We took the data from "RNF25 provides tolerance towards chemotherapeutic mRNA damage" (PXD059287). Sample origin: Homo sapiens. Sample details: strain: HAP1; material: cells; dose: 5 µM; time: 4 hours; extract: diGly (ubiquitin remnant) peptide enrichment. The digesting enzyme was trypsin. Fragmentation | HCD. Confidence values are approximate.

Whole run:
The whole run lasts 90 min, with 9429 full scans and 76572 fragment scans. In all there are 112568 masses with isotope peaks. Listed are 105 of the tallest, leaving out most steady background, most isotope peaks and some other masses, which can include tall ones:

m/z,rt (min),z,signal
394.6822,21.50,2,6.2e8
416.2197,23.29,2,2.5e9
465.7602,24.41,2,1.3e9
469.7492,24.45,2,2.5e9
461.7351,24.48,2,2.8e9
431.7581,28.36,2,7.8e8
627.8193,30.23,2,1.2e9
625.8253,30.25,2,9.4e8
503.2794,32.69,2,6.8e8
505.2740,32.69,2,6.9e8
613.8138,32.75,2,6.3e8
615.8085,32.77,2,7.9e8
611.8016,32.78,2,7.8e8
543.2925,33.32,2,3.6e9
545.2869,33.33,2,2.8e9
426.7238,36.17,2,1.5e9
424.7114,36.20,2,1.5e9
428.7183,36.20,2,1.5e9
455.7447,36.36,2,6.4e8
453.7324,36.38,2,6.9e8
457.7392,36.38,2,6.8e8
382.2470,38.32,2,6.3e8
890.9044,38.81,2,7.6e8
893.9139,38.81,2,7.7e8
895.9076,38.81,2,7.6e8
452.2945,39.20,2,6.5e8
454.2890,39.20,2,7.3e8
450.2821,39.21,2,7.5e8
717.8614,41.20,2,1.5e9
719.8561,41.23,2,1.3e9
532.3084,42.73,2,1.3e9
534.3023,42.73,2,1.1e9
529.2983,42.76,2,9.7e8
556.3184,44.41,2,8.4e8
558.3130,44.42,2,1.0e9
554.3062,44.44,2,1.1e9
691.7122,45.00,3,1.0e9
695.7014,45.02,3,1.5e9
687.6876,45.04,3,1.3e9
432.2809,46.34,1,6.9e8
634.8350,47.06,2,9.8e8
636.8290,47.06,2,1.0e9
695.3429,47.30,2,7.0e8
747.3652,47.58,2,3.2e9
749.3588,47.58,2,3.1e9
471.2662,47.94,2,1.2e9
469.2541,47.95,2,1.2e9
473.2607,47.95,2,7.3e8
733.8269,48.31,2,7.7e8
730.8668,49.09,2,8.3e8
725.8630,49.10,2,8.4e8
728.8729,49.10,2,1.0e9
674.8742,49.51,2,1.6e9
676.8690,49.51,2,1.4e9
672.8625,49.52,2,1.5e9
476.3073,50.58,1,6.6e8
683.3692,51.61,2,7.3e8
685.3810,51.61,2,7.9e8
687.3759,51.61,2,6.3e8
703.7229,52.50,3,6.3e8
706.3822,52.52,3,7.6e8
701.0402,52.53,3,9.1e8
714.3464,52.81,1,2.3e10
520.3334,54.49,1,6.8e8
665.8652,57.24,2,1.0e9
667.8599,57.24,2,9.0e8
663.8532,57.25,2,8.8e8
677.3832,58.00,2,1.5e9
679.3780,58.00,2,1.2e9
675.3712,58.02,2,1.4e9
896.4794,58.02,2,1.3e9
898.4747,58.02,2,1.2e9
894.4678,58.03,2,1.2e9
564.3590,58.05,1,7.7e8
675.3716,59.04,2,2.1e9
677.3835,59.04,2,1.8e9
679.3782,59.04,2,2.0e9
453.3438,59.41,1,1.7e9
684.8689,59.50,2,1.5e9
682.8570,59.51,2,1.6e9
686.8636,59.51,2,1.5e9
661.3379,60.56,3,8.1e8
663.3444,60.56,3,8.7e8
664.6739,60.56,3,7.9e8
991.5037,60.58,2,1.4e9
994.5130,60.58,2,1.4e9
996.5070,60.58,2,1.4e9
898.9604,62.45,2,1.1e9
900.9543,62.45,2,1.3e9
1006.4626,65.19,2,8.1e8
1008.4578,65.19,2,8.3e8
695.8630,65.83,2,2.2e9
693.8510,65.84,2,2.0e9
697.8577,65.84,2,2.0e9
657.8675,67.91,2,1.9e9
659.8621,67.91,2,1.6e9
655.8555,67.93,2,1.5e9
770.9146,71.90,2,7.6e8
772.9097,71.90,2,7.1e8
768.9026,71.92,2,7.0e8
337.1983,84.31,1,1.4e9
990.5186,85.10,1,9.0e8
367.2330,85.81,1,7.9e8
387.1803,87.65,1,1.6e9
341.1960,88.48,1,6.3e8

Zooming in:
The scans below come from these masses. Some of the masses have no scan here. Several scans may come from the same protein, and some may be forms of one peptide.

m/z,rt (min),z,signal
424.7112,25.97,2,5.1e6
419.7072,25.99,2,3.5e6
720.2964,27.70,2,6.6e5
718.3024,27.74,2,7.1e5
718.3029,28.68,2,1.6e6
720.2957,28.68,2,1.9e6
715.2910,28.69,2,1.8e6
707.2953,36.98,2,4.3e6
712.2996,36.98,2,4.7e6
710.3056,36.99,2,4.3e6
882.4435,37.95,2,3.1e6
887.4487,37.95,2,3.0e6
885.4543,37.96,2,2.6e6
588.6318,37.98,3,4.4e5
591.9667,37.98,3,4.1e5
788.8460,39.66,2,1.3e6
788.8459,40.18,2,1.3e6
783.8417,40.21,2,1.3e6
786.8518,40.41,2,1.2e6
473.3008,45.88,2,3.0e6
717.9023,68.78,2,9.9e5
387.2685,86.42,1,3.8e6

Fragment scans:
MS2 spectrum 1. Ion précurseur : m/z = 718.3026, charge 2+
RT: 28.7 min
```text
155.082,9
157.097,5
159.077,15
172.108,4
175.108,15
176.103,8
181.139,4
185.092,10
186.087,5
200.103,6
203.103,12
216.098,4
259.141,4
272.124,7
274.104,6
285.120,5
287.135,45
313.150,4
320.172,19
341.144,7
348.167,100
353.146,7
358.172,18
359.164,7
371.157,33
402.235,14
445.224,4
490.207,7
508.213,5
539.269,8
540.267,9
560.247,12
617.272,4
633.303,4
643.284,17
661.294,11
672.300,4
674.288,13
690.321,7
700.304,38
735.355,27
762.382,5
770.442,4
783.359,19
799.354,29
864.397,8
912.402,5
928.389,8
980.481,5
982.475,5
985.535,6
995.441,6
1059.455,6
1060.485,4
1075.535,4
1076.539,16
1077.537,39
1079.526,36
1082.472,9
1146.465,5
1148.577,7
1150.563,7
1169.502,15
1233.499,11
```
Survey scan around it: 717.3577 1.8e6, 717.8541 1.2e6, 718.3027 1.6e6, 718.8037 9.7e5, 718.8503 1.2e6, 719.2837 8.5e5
Peak annotations: 181.139 (y_1), 799.354 (y_6), 928.389 (y_7), 1059.455 (y_8), 1146.465 (y_9), 1233.499 (y_10), 203.103 (b_2), 508.213 (b_5), 735.355 (y_6-CH4SO), 864.397 (y_7-CH4SO), 995.441 (y_8-CH4SO), 1082.472 (y_9-CH4SO), 1169.502 (y_10-CH4SO), 185.092 (b_2-H2O), 272.124 (b_3-H2O), 175.108 (a_2)
Putative peptide: TTSSMEPNEM[Oxidation]MR[Label:13C(6)] [tentative, 45%]; alternatively TTSSMEPNEMM[Oxidation]R[Label:13C(6)] [speculative, 35%]; alternatively TTSSM[Oxidation]EPNEMMR[Label:13C(6)] [speculative, 10%]
Same sequence; the site is what is uncertain.

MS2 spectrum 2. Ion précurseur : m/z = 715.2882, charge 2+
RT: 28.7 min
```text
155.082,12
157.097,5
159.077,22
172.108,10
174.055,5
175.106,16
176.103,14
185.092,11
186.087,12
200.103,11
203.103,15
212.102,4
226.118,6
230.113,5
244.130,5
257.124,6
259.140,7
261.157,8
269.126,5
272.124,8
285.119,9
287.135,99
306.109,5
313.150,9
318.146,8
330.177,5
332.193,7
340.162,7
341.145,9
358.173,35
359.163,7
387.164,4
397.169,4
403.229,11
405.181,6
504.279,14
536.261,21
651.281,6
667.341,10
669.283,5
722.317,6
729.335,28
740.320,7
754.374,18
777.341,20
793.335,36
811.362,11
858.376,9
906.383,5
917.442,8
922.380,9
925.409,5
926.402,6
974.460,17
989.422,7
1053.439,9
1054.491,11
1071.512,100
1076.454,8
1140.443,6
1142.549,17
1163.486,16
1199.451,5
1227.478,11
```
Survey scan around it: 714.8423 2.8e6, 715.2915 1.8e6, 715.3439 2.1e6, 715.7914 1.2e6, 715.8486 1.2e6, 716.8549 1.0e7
Peak annotations: 793.335 (y_6), 397.169 (y_6 2+), 922.380 (y_7), 1140.443 (y_9), 1227.478 (y_10), 203.103 (b_2), 729.335 (y_6-CH4SO), 858.376 (y_7-CH4SO), 989.422 (y_8-CH4SO), 1076.454 (y_9-CH4SO), 1163.486 (y_10-CH4SO), 185.092 (b_2-H2O), 272.124 (b_3-H2O), 175.106 (a_2)
Putative peptide: TTSSMEPNEM[Oxidation]MR [tentative, 50%]; alternatively TTSSMEPNEMM[Oxidation]R [tentative, 40%]
Same sequence; the site is what is uncertain.
Apparently also in the isolation window: TGQAPGYSYTAANK (2+, m/z 714.84): 159.077 (b_2), 261.157 (y_2), 287.135 (b_3), 332.193 (y_3), 358.173 (b_4), 403.229 (y_4), 504.279 (y_5), 667.341 (y_6), 754.374 (y_7), 917.442 (y_8), 925.409 (b_9), 974.460 (y_9), 1071.512 (y_10), 1142.549 (y_11)

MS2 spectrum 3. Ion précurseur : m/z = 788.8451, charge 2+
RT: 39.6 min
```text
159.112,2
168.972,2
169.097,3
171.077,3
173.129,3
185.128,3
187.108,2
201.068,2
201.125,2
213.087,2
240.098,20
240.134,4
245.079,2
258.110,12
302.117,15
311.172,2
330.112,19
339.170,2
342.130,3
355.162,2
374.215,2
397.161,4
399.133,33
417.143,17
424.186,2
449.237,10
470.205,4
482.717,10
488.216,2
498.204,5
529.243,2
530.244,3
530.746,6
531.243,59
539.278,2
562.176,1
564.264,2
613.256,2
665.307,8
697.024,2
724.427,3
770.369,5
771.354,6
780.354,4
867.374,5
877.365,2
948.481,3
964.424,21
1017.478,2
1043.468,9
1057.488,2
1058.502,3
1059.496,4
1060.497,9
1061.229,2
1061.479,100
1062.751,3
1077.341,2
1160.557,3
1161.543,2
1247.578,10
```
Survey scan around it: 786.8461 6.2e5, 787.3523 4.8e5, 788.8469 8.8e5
Peak annotations: 185.128 (y_1), 449.237 (y_3), 564.264 (y_4), 665.307 (y_5), 867.374 (y_7), 964.424 (y_8), 482.717 (y_8 2+), 1061.479 (y_9), 531.243 (y_9 2+), 1160.557 (y_10), 1247.578 (y_11), 330.112 (b_2), 417.143 (b_3), 613.256 (b_5), 1043.468 (y_9-H2O), 399.133 (b_3-H2O), 498.204 (b_4-H2O), 302.117 (a_2), 159.112 (int. SV-CO), 169.097 (int. SV-H2O), 187.108 (int. SV)
Putative peptide: TC[+125.0477]SVPPSDTDTYR[+10.0083] [good, 90%]

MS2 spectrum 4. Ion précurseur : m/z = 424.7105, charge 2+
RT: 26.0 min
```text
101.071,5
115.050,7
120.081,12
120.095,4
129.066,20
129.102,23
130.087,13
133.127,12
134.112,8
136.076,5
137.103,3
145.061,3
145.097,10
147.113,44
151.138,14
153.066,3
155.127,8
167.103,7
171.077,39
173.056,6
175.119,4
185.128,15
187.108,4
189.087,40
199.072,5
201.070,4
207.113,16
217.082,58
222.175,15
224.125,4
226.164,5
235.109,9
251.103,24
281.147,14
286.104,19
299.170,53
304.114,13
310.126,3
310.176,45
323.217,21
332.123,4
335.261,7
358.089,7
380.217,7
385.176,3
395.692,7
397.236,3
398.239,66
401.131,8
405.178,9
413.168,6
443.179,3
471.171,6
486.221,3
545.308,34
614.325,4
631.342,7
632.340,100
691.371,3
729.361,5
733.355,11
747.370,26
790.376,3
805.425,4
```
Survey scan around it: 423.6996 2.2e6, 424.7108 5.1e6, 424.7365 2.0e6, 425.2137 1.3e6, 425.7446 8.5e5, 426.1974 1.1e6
Peak annotations: 185.128 (y_1), 299.170 (y_3), 398.239 (y_4), 545.308 (y_5), 632.340 (y_6), 747.370 (y_7), 217.082 (b_2), 304.114 (b_3), 614.325 (y_6-H2O), 729.361 (y_7-H2O), 199.072 (b_2-H2O), 286.104 (b_3-H2O), 189.087 (a_2), 115.050 (int. GG), 207.113 (int. SF-CO), 235.109 (int. SF), 120.081 (imm. F)
Putative peptide: TDSFVGGR[Label:13C(6)15N(4)] [firm, 99%]

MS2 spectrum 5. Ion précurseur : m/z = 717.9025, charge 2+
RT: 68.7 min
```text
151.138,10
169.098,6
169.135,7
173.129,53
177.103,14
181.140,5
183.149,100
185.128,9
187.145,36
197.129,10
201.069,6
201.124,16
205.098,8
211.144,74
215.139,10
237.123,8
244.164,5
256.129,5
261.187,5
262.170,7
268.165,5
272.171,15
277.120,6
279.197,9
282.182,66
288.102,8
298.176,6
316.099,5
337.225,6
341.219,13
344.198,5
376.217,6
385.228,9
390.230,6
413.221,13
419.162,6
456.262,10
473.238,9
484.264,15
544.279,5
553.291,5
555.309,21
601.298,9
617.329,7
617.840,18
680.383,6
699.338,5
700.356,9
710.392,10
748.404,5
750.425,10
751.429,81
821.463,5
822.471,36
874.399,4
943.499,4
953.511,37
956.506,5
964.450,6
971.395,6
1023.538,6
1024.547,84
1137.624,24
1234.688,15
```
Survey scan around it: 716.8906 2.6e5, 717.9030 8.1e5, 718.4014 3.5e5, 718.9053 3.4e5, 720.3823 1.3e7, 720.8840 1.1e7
Peak annotations: 151.138 (y_1), 279.197 (y_2), 555.309 (y_4), 751.429 (y_6), 376.217 (y_6 2+), 822.471 (y_7), 953.511 (y_8), 1024.547 (y_9), 1137.624 (y_10), 1234.688 (y_11), 617.840 (y_11 2+), 201.124 (b_2), 298.176 (b_3), 261.187 (y_2-H2O), 262.170 (y_2-NH3), 390.230 (y_3-H2O), 173.129 (a_2), 169.098 (int. AP), 169.135 (int. PV-CO), 183.149 (int. IP-CO), 185.128 (int. LA), 197.129 (int. PV), 211.144 (int. IP), 268.165 (int. APV), 277.120 (int. FE), 282.182 (int. PLA), 344.198 (int. PVF), 413.221 (int. PLAM), 473.238 (int. PVFE), 601.298 (int. PVFEQ)
Putative peptide: SIPLAMAPVFEQK[Label:2H(4)] [firm, 99%]

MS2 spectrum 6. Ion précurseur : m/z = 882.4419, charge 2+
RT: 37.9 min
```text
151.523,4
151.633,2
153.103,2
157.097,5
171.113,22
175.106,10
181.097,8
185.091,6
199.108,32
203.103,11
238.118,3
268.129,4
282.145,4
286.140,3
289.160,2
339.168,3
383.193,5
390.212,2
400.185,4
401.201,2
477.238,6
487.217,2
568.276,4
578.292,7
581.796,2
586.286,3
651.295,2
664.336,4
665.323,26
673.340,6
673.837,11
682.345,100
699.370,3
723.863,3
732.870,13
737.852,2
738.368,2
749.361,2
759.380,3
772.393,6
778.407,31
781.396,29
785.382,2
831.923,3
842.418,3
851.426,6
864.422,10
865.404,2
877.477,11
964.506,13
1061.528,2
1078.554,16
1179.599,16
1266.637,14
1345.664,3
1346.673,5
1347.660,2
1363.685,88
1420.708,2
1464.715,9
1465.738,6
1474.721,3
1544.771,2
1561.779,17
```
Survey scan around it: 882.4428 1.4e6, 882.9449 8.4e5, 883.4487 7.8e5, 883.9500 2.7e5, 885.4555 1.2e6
Peak annotations: 289.160 (y_2), 390.212 (y_3), 477.238 (y_4), 578.292 (y_5), 665.323 (y_6), 778.407 (y_7), 877.477 (y_8), 964.506 (y_9), 1078.554 (y_10), 1179.599 (y_11), 1266.637 (y_12), 1363.685 (y_13), 682.345 (y_13 2+), 1464.715 (y_14), 732.870 (y_14 2+), 1561.779 (y_15), 781.396 (y_15 2+), 831.923 (y_16 2+), 203.103 (b_2), 401.201 (b_4), 1061.528 (y_10-NH3), 581.796 (y_11-NH3 2+), 1345.664 (y_13-H2O), 1346.673 (y_13-NH3), 673.340 (y_13-H2O 2+), 673.837 (y_13-NH3 2+), 723.863 (y_14-H2O 2+), 1544.771 (y_15-NH3), 772.393 (y_15-H2O 2+), 185.091 (b_2-H2O), 282.145 (b_3-H2O), 383.193 (b_4-H2O), 175.106 (a_2), 171.113 (int. TP-CO), 181.097 (int. TP-H2O), 199.108 (int. TP), 268.129 (int. TPS-H2O), 286.140 (int. TPS), 400.185 (int. PSTN), 487.217 (int. PSTNS), 586.286 (int. PSTNSV)
Putative peptide: TTPTPSTNSVLSTSTNR [firm, 99%]

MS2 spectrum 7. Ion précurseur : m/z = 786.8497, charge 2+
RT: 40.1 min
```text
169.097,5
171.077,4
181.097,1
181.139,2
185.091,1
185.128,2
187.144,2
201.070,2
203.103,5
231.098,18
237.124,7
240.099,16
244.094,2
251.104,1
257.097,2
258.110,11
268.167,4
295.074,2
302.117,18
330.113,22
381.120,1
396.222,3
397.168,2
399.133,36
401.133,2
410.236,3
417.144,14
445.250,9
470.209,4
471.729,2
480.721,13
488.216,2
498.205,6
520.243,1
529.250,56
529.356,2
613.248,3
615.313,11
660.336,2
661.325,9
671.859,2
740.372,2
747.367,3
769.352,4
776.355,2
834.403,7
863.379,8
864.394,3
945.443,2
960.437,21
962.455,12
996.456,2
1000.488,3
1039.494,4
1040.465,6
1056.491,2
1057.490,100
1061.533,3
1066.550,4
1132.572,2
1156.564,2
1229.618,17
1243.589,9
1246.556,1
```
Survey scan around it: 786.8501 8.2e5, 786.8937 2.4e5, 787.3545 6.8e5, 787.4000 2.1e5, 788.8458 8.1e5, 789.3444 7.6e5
Relative to scan 3, this peptide measures about 3.99 Da lighter. Shared peaks include scan 3's b_2 and b_3. Shifted by that mass: that scan's y_1 to 181.139, y_3 to 445.250, y_5 to 661.325, y_7 to 863.379, y_8 to 960.437.
Peak annotations: 181.139 (y_1), 445.250 (y_3), 661.325 (y_5), 776.355 (y_6), 863.379 (y_7), 960.437 (y_8), 480.721 (y_8 2+), 1057.490 (y_9), 529.250 (y_9 2+), 1156.564 (y_10), 1243.589 (y_11), 330.113 (b_2), 417.144 (b_3), 1040.465 (y_9-NH3), 520.243 (y_9-H2O 2+), 399.133 (b_3-H2O), 498.205 (b_4-H2O), 302.117 (a_2), 185.091 (int. PS), 613.248 (int. PPSDTD)
Putative peptide: TC[+125.0477]SVPPSDTDTYR[+6.0201] [good, 90%]

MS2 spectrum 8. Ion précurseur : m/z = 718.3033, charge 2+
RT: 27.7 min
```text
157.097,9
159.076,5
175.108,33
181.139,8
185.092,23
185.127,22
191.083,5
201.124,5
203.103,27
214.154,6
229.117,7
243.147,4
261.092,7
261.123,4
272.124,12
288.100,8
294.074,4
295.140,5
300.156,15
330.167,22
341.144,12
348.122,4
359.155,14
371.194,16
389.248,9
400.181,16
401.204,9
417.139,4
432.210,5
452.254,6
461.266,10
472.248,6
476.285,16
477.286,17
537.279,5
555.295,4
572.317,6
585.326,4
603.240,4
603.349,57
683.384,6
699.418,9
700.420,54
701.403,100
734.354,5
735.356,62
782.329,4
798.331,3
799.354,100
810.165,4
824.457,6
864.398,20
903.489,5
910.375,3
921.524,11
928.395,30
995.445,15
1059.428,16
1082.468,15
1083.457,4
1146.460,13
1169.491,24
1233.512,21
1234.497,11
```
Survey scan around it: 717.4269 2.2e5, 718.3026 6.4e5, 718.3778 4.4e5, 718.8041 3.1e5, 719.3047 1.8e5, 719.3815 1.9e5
Peak annotations: 181.139 (y_1), 799.354 (y_6), 400.181 (y_6 2+), 928.395 (y_7), 1059.428 (y_8), 1146.460 (y_9), 1233.512 (y_10), 203.103 (b_2), 735.356 (y_6-CH4SO), 782.329 (y_6-NH3), 864.398 (y_7-CH4SO), 910.375 (y_7-H2O), 995.445 (y_8-CH4SO), 1082.468 (y_9-CH4SO), 185.092 (b_2-H2O), 272.124 (b_3-H2O), 359.155 (b_4-H2O), 175.108 (a_2), 341.144 (int. EPN), 348.122 (int. SME)
Putative peptide: TTSSMEPNEM[Oxidation]MR[Label:13C(6)] [tentative, 55%]; alternatively TTSSMEPNEMM[Oxidation]R[Label:13C(6)] [tentative, 40%]
Same sequence; the site is what is uncertain.

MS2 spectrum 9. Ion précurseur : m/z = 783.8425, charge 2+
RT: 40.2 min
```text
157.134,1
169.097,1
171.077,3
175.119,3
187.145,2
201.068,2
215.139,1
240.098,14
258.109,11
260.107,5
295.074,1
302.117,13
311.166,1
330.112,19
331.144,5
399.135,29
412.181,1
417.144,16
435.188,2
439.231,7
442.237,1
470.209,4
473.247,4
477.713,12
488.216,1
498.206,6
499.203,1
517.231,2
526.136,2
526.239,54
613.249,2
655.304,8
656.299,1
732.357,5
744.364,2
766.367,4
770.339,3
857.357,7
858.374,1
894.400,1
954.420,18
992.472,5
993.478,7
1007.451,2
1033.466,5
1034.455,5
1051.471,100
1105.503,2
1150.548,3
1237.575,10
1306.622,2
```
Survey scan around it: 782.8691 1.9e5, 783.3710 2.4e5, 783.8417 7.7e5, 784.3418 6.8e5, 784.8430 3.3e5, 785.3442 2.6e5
Against scan 7, this peptide measures about 6.01 Da lighter. Recurring here: scan 7's b_2 and b_3. Moved by the same mass: that scan's y_1 to 175.119, y_3 to 439.231, y_5 to 655.304, y_6 to 770.339, y_7 to 857.357.
Peak annotations: 175.119 (y_1), 439.231 (y_3), 655.304 (y_5), 770.339 (y_6), 857.357 (y_7), 954.420 (y_8), 477.713 (y_8 2+), 1051.471 (y_9), 526.239 (y_9 2+), 1150.548 (y_10), 1237.575 (y_11), 330.112 (b_2), 417.144 (b_3), 1033.466 (y_9-H2O), 1034.455 (y_9-NH3), 517.231 (y_9-H2O 2+), 399.135 (b_3-H2O), 498.206 (b_4-H2O), 302.117 (a_2), 613.249 (int. PPSDTD)
Putative peptide: TC[+125.0477]SVPPSDTDTYR [good, 90%]

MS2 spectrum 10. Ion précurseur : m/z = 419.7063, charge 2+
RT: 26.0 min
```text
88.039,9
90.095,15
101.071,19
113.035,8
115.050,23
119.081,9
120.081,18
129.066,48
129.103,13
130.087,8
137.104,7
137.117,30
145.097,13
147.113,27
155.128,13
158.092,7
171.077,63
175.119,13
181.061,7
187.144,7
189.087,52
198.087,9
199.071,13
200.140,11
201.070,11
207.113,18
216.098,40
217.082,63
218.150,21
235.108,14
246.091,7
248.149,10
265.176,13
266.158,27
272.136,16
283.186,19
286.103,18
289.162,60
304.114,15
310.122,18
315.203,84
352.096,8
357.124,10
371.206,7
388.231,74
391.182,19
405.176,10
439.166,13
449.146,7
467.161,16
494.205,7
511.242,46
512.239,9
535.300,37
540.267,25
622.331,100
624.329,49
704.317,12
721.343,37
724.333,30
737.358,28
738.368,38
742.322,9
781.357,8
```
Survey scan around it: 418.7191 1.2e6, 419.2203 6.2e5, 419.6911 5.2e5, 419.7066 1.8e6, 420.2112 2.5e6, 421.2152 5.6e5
Compared with scan 4, the neutral mass is about 10.01 Da lighter. Recurring here: scan 4's b_2 and b_3. Moved by the same mass: that scan's y_1 to 175.119, y_3 to 289.162, y_4 to 388.231, y_5 to 535.300, y_6 to 622.331.
Peak annotations: 175.119 (y_1), 289.162 (y_3), 388.231 (y_4), 535.300 (y_5), 622.331 (y_6), 737.358 (y_7), 217.082 (b_2), 304.114 (b_3), 158.092 (y_1-NH3), 272.136 (y_3-NH3), 371.206 (y_4-NH3), 199.071 (b_2-H2O), 286.103 (b_3-H2O), 189.087 (a_2), 88.039 (imm. D), 120.081 (imm. F)
Putative peptide: TDSFVGGR [firm, 99%]

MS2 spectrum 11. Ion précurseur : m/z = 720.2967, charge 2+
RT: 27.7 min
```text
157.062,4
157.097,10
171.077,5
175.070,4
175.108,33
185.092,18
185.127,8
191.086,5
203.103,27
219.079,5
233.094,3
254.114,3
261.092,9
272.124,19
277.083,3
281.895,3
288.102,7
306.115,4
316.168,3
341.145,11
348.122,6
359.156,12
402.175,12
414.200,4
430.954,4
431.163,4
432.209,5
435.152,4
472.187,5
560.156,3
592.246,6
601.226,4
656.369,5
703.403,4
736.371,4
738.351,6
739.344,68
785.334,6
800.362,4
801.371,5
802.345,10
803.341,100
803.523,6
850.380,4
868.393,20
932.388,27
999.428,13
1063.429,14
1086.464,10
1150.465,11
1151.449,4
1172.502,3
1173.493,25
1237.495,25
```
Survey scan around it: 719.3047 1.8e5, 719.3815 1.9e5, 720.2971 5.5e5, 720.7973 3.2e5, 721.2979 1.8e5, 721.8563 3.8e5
Peak annotations: 185.127 (y_1), 316.168 (y_2), 592.246 (y_4), 803.341 (y_6), 402.175 (y_6 2+), 932.388 (y_7), 1063.429 (y_8), 1150.465 (y_9), 1237.495 (y_10), 203.103 (b_2), 739.344 (y_6-CH4SO), 785.334 (y_6-H2O), 868.393 (y_7-CH4SO), 999.428 (y_8-CH4SO), 1086.464 (y_9-CH4SO), 1173.493 (y_10-CH4SO), 185.092 (b_2-H2O), 272.124 (b_3-H2O), 359.156 (b_4-H2O), 175.108 (a_2), 157.062 (int. SS-H2O), 175.070 (int. SS), 191.086 (int. SM-CO), 219.079 (int. SM), 233.094 (int. ME-CO), 261.092 (int. ME), 341.145 (int. EPN), 348.122 (int. SME), 435.152 (int. SSME), 472.187 (int. MEPN)
Putative peptide: TTSSMEPNEM[Oxidation]MR[Label:13C(6)15N(4)] [good, 90%]; alternatively TTSSMEPNEMM[Oxidation]R[Label:13C(6)15N(4)] [speculative, 10%]
Same sequence; the site is what is uncertain.

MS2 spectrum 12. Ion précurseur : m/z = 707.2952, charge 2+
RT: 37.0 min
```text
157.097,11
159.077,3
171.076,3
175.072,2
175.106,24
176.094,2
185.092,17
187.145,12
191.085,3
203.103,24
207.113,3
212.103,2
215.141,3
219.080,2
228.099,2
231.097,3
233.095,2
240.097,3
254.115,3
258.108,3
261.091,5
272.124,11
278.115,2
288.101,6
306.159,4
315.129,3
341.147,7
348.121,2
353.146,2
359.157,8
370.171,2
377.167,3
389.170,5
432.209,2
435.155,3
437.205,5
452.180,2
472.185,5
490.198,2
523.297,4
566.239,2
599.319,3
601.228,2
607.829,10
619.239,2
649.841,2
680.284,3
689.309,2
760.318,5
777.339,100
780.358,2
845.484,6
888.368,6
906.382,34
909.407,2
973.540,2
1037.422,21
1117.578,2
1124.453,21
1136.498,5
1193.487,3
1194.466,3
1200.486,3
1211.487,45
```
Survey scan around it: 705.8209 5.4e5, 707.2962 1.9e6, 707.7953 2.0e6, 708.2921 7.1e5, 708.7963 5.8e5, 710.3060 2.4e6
Relative to scan 11, this peptide measures about 26.00 Da lighter. The peaks in common include that scan's b_2. Shifted by that mass, divided by the ion's charge: that scan's y_4 to 566.239, y_6 to 777.339, y_6 2+ to 389.170, y_7 to 906.382, y_8 to 1037.422.
Peak annotations: 306.159 (y_2), 437.205 (y_3), 566.239 (y_4), 680.284 (y_5), 777.339 (y_6), 389.170 (y_6 2+), 906.382 (y_7), 1037.422 (y_8), 1124.453 (y_9), 1211.487 (y_10), 203.103 (b_2), 377.167 (b_4), 760.318 (y_6-NH3), 888.368 (y_7-H2O), 1193.487 (y_10-H2O), 1194.466 (y_10-NH3), 185.092 (b_2-H2O), 272.124 (b_3-H2O), 359.157 (b_4-H2O), 490.198 (b_5-H2O), 619.239 (b_6-H2O), 175.106 (a_2), 175.072 (int. SS), 191.085 (int. SM-CO), 212.103 (int. PN), 219.080 (int. SM), 233.095 (int. ME-CO), 261.091 (int. ME), 341.147 (int. EPN), 348.121 (int. SME), 435.155 (int. SSME), 472.185 (int. MEPN)
Putative peptide: TTSSMEPNEMMR [firm, 99%]

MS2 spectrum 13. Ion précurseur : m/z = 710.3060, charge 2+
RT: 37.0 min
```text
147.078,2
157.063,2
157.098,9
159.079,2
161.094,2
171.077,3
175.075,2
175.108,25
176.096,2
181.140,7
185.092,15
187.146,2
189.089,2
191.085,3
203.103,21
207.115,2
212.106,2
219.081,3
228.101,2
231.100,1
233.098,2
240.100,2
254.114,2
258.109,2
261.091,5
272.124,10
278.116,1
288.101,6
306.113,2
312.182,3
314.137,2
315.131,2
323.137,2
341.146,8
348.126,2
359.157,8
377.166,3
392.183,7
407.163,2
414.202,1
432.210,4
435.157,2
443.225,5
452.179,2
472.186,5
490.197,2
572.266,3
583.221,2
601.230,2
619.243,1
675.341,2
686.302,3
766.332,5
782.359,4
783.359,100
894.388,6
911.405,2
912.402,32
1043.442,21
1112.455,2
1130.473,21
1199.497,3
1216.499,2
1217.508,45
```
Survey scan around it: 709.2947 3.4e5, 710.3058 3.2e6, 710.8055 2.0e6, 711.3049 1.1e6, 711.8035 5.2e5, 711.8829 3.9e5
Compared with scan 12, this peptide measures about 6.02 Da heavier. Recurring here: scan 12's b_2 and b_4. Moved by the same mass: scan 12's y_2 to 312.182, y_3 to 443.225, y_4 to 572.266, y_5 to 686.302, y_6 to 783.359.
Peak annotations: 181.140 (y_1), 312.182 (y_2), 443.225 (y_3), 572.266 (y_4), 686.302 (y_5), 783.359 (y_6), 392.183 (y_6 2+), 912.402 (y_7), 1043.442 (y_8), 1130.473 (y_9), 1217.508 (y_10), 203.103 (b_2), 377.166 (b_4), 766.332 (y_6-NH3), 894.388 (y_7-H2O), 1112.455 (y_9-H2O), 1199.497 (y_10-H2O), 185.092 (b_2-H2O), 272.124 (b_3-H2O), 359.157 (b_4-H2O), 490.197 (b_5-H2O), 619.243 (b_6-H2O), 175.108 (a_2), 161.094 (int. TS-CO), 171.077 (int. TS-H2O), 189.089 (int. TS), 191.085 (int. SM-CO), 219.081 (int. SM), 233.098 (int. ME-CO), 261.091 (int. ME), 288.101 (int. SSM-H2O), 306.113 (int. SSM), 323.137 (int. EPN-H2O), 341.146 (int. EPN), 435.157 (int. SSME), 472.186 (int. MEPN)
Putative peptide: TTSSMEPNEMMR[Label:13C(6)] [firm, 99%]

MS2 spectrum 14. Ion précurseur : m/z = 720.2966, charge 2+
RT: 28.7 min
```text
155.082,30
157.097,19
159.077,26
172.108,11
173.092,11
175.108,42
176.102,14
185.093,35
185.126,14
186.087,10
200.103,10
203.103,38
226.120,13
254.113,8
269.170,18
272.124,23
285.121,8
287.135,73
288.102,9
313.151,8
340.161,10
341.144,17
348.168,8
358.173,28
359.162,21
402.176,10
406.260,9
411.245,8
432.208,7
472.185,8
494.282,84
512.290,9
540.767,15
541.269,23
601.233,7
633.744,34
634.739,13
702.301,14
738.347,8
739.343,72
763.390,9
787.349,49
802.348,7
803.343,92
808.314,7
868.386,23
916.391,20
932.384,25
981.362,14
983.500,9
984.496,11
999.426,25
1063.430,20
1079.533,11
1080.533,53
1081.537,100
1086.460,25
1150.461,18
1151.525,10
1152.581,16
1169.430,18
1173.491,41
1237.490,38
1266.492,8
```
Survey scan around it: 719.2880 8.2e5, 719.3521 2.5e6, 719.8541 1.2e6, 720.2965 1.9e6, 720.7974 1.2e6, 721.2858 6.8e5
The same precursor as scan 11. The peaks in common include scan 11's b_2, y_1, y_6, y_6 2+, y_7, y_8, y_9 and y_10.
Peak annotations: 185.126 (y_1), 803.343 (y_6), 402.176 (y_6 2+), 932.384 (y_7), 1063.430 (y_8), 1150.461 (y_9), 1237.490 (y_10), 203.103 (b_2), 739.343 (y_6-CH4SO), 868.386 (y_7-CH4SO), 999.426 (y_8-CH4SO), 1086.460 (y_9-CH4SO), 1173.491 (y_10-CH4SO), 185.093 (b_2-H2O), 272.124 (b_3-H2O), 359.162 (b_4-H2O), 175.108 (a_2), 341.144 (int. EPN), 472.185 (int. MEPN)
Putative peptide: TTSSMEPNEM[Oxidation]MR[Label:13C(6)15N(4)] [tentative, 55%]; alternatively TTSSMEPNEMM[Oxidation]R[Label:13C(6)15N(4)] [tentative, 40%]
Same sequence; the site is what is uncertain.

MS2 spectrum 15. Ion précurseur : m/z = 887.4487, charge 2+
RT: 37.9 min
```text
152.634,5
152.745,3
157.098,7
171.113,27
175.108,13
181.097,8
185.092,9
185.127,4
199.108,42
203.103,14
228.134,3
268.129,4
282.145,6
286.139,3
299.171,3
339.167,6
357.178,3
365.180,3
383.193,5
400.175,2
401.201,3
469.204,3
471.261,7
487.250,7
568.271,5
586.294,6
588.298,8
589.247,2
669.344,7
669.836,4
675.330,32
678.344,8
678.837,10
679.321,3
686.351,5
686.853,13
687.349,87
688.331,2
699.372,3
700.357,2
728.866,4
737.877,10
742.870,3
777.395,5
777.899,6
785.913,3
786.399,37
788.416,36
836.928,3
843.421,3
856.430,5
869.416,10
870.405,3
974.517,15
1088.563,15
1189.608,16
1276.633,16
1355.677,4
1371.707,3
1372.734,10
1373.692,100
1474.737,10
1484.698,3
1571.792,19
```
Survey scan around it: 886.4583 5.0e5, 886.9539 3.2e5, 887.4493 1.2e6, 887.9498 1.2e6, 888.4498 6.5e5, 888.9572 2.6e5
Against scan 6, this peptide measures about 10.01 Da heavier. Shared peaks include that scan's b_2 and b_4. Shifted by that mass: that scan's y_2 to 299.171, y_4 to 487.250, y_5 to 588.298, y_6 to 675.330, y_7 to 788.416.
Peak annotations: 185.127 (y_1), 299.171 (y_2), 487.250 (y_4), 588.298 (y_5), 675.330 (y_6), 788.416 (y_7), 974.517 (y_9), 1088.563 (y_10), 1189.608 (y_11), 1276.633 (y_12), 1373.692 (y_13), 687.349 (y_13 2+), 1474.737 (y_14), 737.877 (y_14 2+), 1571.792 (y_15), 786.399 (y_15 2+), 836.928 (y_16 2+), 203.103 (b_2), 401.201 (b_4), 1355.677 (y_13-H2O), 678.344 (y_13-H2O 2+), 678.837 (y_13-NH3 2+), 728.866 (y_14-H2O 2+), 777.395 (y_15-H2O 2+), 185.092 (b_2-H2O), 282.145 (b_3-H2O), 383.193 (b_4-H2O), 175.108 (a_2), 171.113 (int. TP-CO), 181.097 (int. TP-H2O), 199.108 (int. TP), 268.129 (int. TPS-H2O), 286.139 (int. TPS), 777.899 (y_15-H2O 2+ isotope)
Putative peptide: TTPTPSTNSVLSTSTNR[Label:13C(6)15N(4)] [firm, 99%]

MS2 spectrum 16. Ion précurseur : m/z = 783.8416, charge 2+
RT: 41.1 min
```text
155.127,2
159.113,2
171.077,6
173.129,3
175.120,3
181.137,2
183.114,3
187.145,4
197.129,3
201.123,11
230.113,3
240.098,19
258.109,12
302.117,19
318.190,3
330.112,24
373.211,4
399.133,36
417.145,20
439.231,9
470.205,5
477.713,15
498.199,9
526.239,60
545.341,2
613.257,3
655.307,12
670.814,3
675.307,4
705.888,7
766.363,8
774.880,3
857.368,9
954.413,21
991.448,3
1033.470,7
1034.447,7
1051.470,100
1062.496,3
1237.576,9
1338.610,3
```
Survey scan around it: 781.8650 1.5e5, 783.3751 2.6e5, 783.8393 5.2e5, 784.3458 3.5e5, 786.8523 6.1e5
The same precursor as scan 9. Shared peaks include scan 9's y_3, y_5, y_7, y_8, y_8 2+, y_9, y_9 2+ and y_11.
Peak annotations: 175.120 (y_1), 439.231 (y_3), 655.307 (y_5), 857.368 (y_7), 954.413 (y_8), 477.713 (y_8 2+), 1051.470 (y_9), 526.239 (y_9 2+), 1237.576 (y_11), 330.112 (b_2), 417.145 (b_3), 1033.470 (y_9-H2O), 1034.447 (y_9-NH3), 399.133 (b_3-H2O), 498.199 (b_4-H2O), 302.117 (a_2), 197.129 (int. VP)
Putative peptide: TC[+125.0477]SVPPSDTDTYR [good, 90%]

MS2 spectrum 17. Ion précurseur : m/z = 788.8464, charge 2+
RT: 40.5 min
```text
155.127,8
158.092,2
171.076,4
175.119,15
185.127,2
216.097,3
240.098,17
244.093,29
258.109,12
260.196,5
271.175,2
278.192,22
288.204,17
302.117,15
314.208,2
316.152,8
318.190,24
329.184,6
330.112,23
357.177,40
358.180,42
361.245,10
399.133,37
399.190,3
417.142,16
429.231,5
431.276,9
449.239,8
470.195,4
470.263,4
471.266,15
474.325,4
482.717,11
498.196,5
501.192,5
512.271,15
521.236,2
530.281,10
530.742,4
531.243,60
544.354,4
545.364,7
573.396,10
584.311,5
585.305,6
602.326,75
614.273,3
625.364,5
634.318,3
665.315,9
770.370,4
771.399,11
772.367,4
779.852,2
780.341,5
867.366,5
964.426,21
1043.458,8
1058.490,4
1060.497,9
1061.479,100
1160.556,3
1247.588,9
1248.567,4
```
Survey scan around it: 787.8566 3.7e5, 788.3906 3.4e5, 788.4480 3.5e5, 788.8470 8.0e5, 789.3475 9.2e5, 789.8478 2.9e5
The same precursor as scan 3. Shared peaks include scan 3's y_5, y_7, y_8, y_8 2+, y_9, y_9 2+, y_10 and y_11.
Peak annotations: 185.127 (y_1), 449.239 (y_3), 665.315 (y_5), 780.341 (y_6), 867.366 (y_7), 964.426 (y_8), 482.717 (y_8 2+), 1061.479 (y_9), 531.243 (y_9 2+), 1160.556 (y_10), 1247.588 (y_11), 330.112 (b_2), 417.142 (b_3), 399.133 (b_3-H2O), 302.117 (a_2)
Putative peptide: TC[+125.0477]SVPPSDTDTYR[+10.0083] [good, 90%]

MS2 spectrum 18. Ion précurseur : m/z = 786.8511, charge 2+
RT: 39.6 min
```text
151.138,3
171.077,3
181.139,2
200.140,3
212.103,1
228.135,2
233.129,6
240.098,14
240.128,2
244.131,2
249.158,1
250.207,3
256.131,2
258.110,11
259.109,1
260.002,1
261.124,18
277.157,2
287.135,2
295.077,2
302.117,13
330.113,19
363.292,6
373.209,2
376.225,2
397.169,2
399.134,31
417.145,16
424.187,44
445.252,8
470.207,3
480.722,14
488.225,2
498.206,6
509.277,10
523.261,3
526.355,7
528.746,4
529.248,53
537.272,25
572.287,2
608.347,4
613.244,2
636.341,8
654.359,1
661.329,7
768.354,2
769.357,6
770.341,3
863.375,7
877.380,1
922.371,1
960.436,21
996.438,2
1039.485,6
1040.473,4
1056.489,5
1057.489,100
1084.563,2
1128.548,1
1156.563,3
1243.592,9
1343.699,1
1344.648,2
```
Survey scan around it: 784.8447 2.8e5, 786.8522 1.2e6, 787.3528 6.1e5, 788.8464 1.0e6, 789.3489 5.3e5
The same precursor as scan 7 and at about the same time. Recurring here: scan 7's y_5, y_7, y_8, y_8 2+, y_9, y_9 2+, y_10 and y_11.
Peak annotations: 181.139 (y_1), 445.252 (y_3), 661.329 (y_5), 863.375 (y_7), 960.436 (y_8), 480.722 (y_8 2+), 1057.489 (y_9), 529.248 (y_9 2+), 1156.563 (y_10), 1243.592 (y_11), 330.113 (b_2), 417.145 (b_3), 1039.485 (y_9-H2O), 1040.473 (y_9-NH3), 399.134 (b_3-H2O), 498.206 (b_4-H2O), 302.117 (a_2), 397.169 (int. PPSD), 613.244 (int. PPSDTD)
Putative peptide: TC[+125.0477]SVPPSDTDTYR[+6.0201] [good, 90%]

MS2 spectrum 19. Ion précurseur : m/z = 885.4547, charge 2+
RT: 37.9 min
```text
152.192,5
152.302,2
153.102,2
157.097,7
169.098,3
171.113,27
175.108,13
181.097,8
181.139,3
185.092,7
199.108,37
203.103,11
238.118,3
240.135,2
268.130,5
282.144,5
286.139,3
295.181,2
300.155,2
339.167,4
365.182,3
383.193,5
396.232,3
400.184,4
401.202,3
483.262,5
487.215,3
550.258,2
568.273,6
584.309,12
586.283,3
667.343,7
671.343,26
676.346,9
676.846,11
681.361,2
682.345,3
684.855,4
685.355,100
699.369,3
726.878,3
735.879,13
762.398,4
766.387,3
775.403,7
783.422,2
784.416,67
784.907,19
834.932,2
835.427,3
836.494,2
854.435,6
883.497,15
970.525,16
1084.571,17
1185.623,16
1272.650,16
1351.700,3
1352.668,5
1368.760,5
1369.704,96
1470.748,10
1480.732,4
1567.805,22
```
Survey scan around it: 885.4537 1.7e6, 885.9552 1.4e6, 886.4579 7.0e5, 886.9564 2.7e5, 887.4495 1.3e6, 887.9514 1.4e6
Against scan 6, the neutral mass is about 6.03 Da heavier. The peaks in common include that scan's b_2 and b_4. Moved by the same mass: scan 6's y_2 to 295.181, y_3 to 396.232, y_4 to 483.262, y_5 to 584.309, y_6 to 671.343.
Peak annotations: 181.139 (y_1), 295.181 (y_2), 396.232 (y_3), 483.262 (y_4), 584.309 (y_5), 671.343 (y_6), 883.497 (y_8), 970.525 (y_9), 1084.571 (y_10), 1185.623 (y_11), 1272.650 (y_12), 1369.704 (y_13), 685.355 (y_13 2+), 1470.748 (y_14), 735.879 (y_14 2+), 1567.805 (y_15), 834.932 (y_16 2+), 203.103 (b_2), 300.155 (b_3), 401.202 (b_4), 1351.700 (y_13-H2O), 1352.668 (y_13-NH3), 676.346 (y_13-H2O 2+), 676.846 (y_13-NH3 2+), 726.878 (y_14-H2O 2+), 775.403 (y_15-H2O 2+), 185.092 (b_2-H2O), 282.144 (b_3-H2O), 383.193 (b_4-H2O), 175.108 (a_2), 171.113 (int. TP-CO), 181.097 (int. TP-H2O), 199.108 (int. TP), 268.130 (int. TPS-H2O), 286.139 (int. TPS), 400.184 (int. PSTN), 487.215 (int. PSTNS), 586.283 (int. PSTNSV), 835.427 (y_16 2+ isotope)
Putative peptide: TTPTPSTNSVLSTSTNR[Label:13C(6)] [firm, 99%]

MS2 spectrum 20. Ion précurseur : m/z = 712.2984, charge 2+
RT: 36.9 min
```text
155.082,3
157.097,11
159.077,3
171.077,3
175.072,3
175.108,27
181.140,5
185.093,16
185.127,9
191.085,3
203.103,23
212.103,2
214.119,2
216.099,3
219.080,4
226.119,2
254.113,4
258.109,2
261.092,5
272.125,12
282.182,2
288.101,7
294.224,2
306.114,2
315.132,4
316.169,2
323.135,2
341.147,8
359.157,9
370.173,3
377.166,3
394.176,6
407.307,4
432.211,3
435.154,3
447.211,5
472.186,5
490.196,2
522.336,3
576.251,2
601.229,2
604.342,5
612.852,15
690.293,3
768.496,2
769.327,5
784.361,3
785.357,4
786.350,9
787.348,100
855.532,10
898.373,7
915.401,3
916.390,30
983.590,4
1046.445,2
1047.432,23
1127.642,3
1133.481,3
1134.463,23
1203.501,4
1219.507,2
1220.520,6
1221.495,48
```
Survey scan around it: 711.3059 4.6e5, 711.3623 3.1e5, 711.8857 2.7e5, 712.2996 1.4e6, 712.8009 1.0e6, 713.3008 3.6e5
Against scan 12, the neutral mass is about 10.01 Da heavier. Recurring here: that scan's b_2 and b_4. Shifted by that mass: that scan's y_2 to 316.169, y_3 to 447.211, y_4 to 576.251, y_5 to 690.293, y_6 to 787.348.
Peak annotations: 185.127 (y_1), 316.169 (y_2), 447.211 (y_3), 576.251 (y_4), 690.293 (y_5), 787.348 (y_6), 394.176 (y_6 2+), 916.390 (y_7), 1047.432 (y_8), 1134.463 (y_9), 1221.495 (y_10), 203.103 (b_2), 377.166 (b_4), 898.373 (y_7-H2O), 185.093 (b_2-H2O), 272.125 (b_3-H2O), 359.157 (b_4-H2O), 490.196 (b_5-H2O), 175.108 (a_2), 175.072 (int. SS), 191.085 (int. SM-CO), 212.103 (int. PN), 219.080 (int. SM), 261.092 (int. ME), 288.101 (int. SSM-H2O), 306.114 (int. SSM), 323.135 (int. EPN-H2O), 341.147 (int. EPN), 435.154 (int. SSME), 472.186 (int. MEPN)
Putative peptide: TTSSMEPNEMMR[Label:13C(6)15N(4)] [firm, 99%]

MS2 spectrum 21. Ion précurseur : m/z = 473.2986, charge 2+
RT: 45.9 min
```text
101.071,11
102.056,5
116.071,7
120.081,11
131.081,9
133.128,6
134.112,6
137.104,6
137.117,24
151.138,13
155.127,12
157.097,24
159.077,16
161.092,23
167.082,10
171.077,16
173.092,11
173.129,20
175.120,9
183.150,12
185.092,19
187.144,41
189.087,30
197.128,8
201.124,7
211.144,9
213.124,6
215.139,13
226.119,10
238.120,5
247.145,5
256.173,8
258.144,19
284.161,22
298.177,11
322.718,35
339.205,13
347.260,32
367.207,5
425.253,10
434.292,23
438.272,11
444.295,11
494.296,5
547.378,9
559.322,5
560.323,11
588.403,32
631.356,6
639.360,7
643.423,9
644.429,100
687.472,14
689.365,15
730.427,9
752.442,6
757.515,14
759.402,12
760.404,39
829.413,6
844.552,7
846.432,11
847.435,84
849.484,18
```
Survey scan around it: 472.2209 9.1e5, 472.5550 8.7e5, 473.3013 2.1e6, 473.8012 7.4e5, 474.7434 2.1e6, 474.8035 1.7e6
Peak annotations: 151.138 (y_1), 347.260 (y_3), 434.292 (y_4), 547.378 (y_5), 644.429 (y_6), 322.718 (y_6 2+), 757.515 (y_7), 844.552 (y_8), 189.087 (b_2), 133.128 (y_1-H2O), 134.112 (y_1-NH3), 171.077 (b_2-H2O), 284.161 (b_3-H2O), 494.296 (b_5-H2O), 161.092 (a_2), 298.177 (int. SLP)
Putative peptide: TSLPLSPVK[Label:2H(4)] [firm, 99%]

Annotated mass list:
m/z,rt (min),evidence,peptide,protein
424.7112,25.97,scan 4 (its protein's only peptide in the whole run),TDSFVGGR[Label:13C(6)15N(4)],ALDH5A1 (rests on one peptide)
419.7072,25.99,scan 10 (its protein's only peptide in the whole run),TDSFVGGR,ALDH5A1 (rests on one peptide)
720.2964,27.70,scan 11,TTSSMEPNEM[Oxidation]MR[Label:13C(6)15N(4)] (site uncertain),MARK2
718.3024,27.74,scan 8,TTSSMEPNEM[Oxidation]MR[Label:13C(6)] (site uncertain),MARK2
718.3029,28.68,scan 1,TTSSMEPNEM[Oxidation]MR[Label:13C(6)] (site uncertain),MARK2
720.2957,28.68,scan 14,TTSSMEPNEM[Oxidation]MR[Label:13C(6)15N(4)] (site uncertain),MARK2
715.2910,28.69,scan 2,TTSSMEPNEM[Oxidation]MR (site uncertain),MARK2
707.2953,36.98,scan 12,TTSSMEPNEMMR,MARK2
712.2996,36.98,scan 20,TTSSMEPNEMMR[Label:13C(6)15N(4)],MARK2
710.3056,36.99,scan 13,TTSSMEPNEMMR[Label:13C(6)],MARK2
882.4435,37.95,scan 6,TTPTPSTNSVLSTSTNR,MARK2
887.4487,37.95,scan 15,TTPTPSTNSVLSTSTNR[Label:13C(6)15N(4)],MARK2
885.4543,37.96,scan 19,TTPTPSTNSVLSTSTNR[Label:13C(6)],MARK2
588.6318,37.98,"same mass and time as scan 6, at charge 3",TTPTPSTNSVLSTSTNR,MARK2
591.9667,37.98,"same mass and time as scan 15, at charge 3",TTPTPSTNSVLSTSTNR[Label:13C(6)15N(4)],MARK2
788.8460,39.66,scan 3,TC[+125.0477]SVPPSDTDTYR[+10.0083],ANKLE2
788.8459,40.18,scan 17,TC[+125.0477]SVPPSDTDTYR[+10.0083],ANKLE2
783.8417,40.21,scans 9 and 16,TC[+125.0477]SVPPSDTDTYR,ANKLE2
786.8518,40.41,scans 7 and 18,TC[+125.0477]SVPPSDTDTYR[+6.0201],ANKLE2
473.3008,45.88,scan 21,TSLPLSPVK[Label:2H(4)],ANKLE2
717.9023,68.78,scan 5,SIPLAMAPVFEQK[Label:2H(4)],COPG2
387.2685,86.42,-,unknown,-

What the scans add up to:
- Scans 1, 2, 6, 8, 11, 12, 13, 14, 15, 19 and 20: 2 peptides of Serine/threonine-protein kinase MARK2 (MARK2, Q7KZI7). These scans cover residues 466-482 and 701-712 of its 788 residues.
- Scans 3, 7, 9, 16, 17, 18 and 21: 2 peptides of Ankyrin repeat and LEM domain-containing protein 2 (ANKLE2, Q86XL3). These scans cover residues 175-187 and 263-271 of its 938 residues.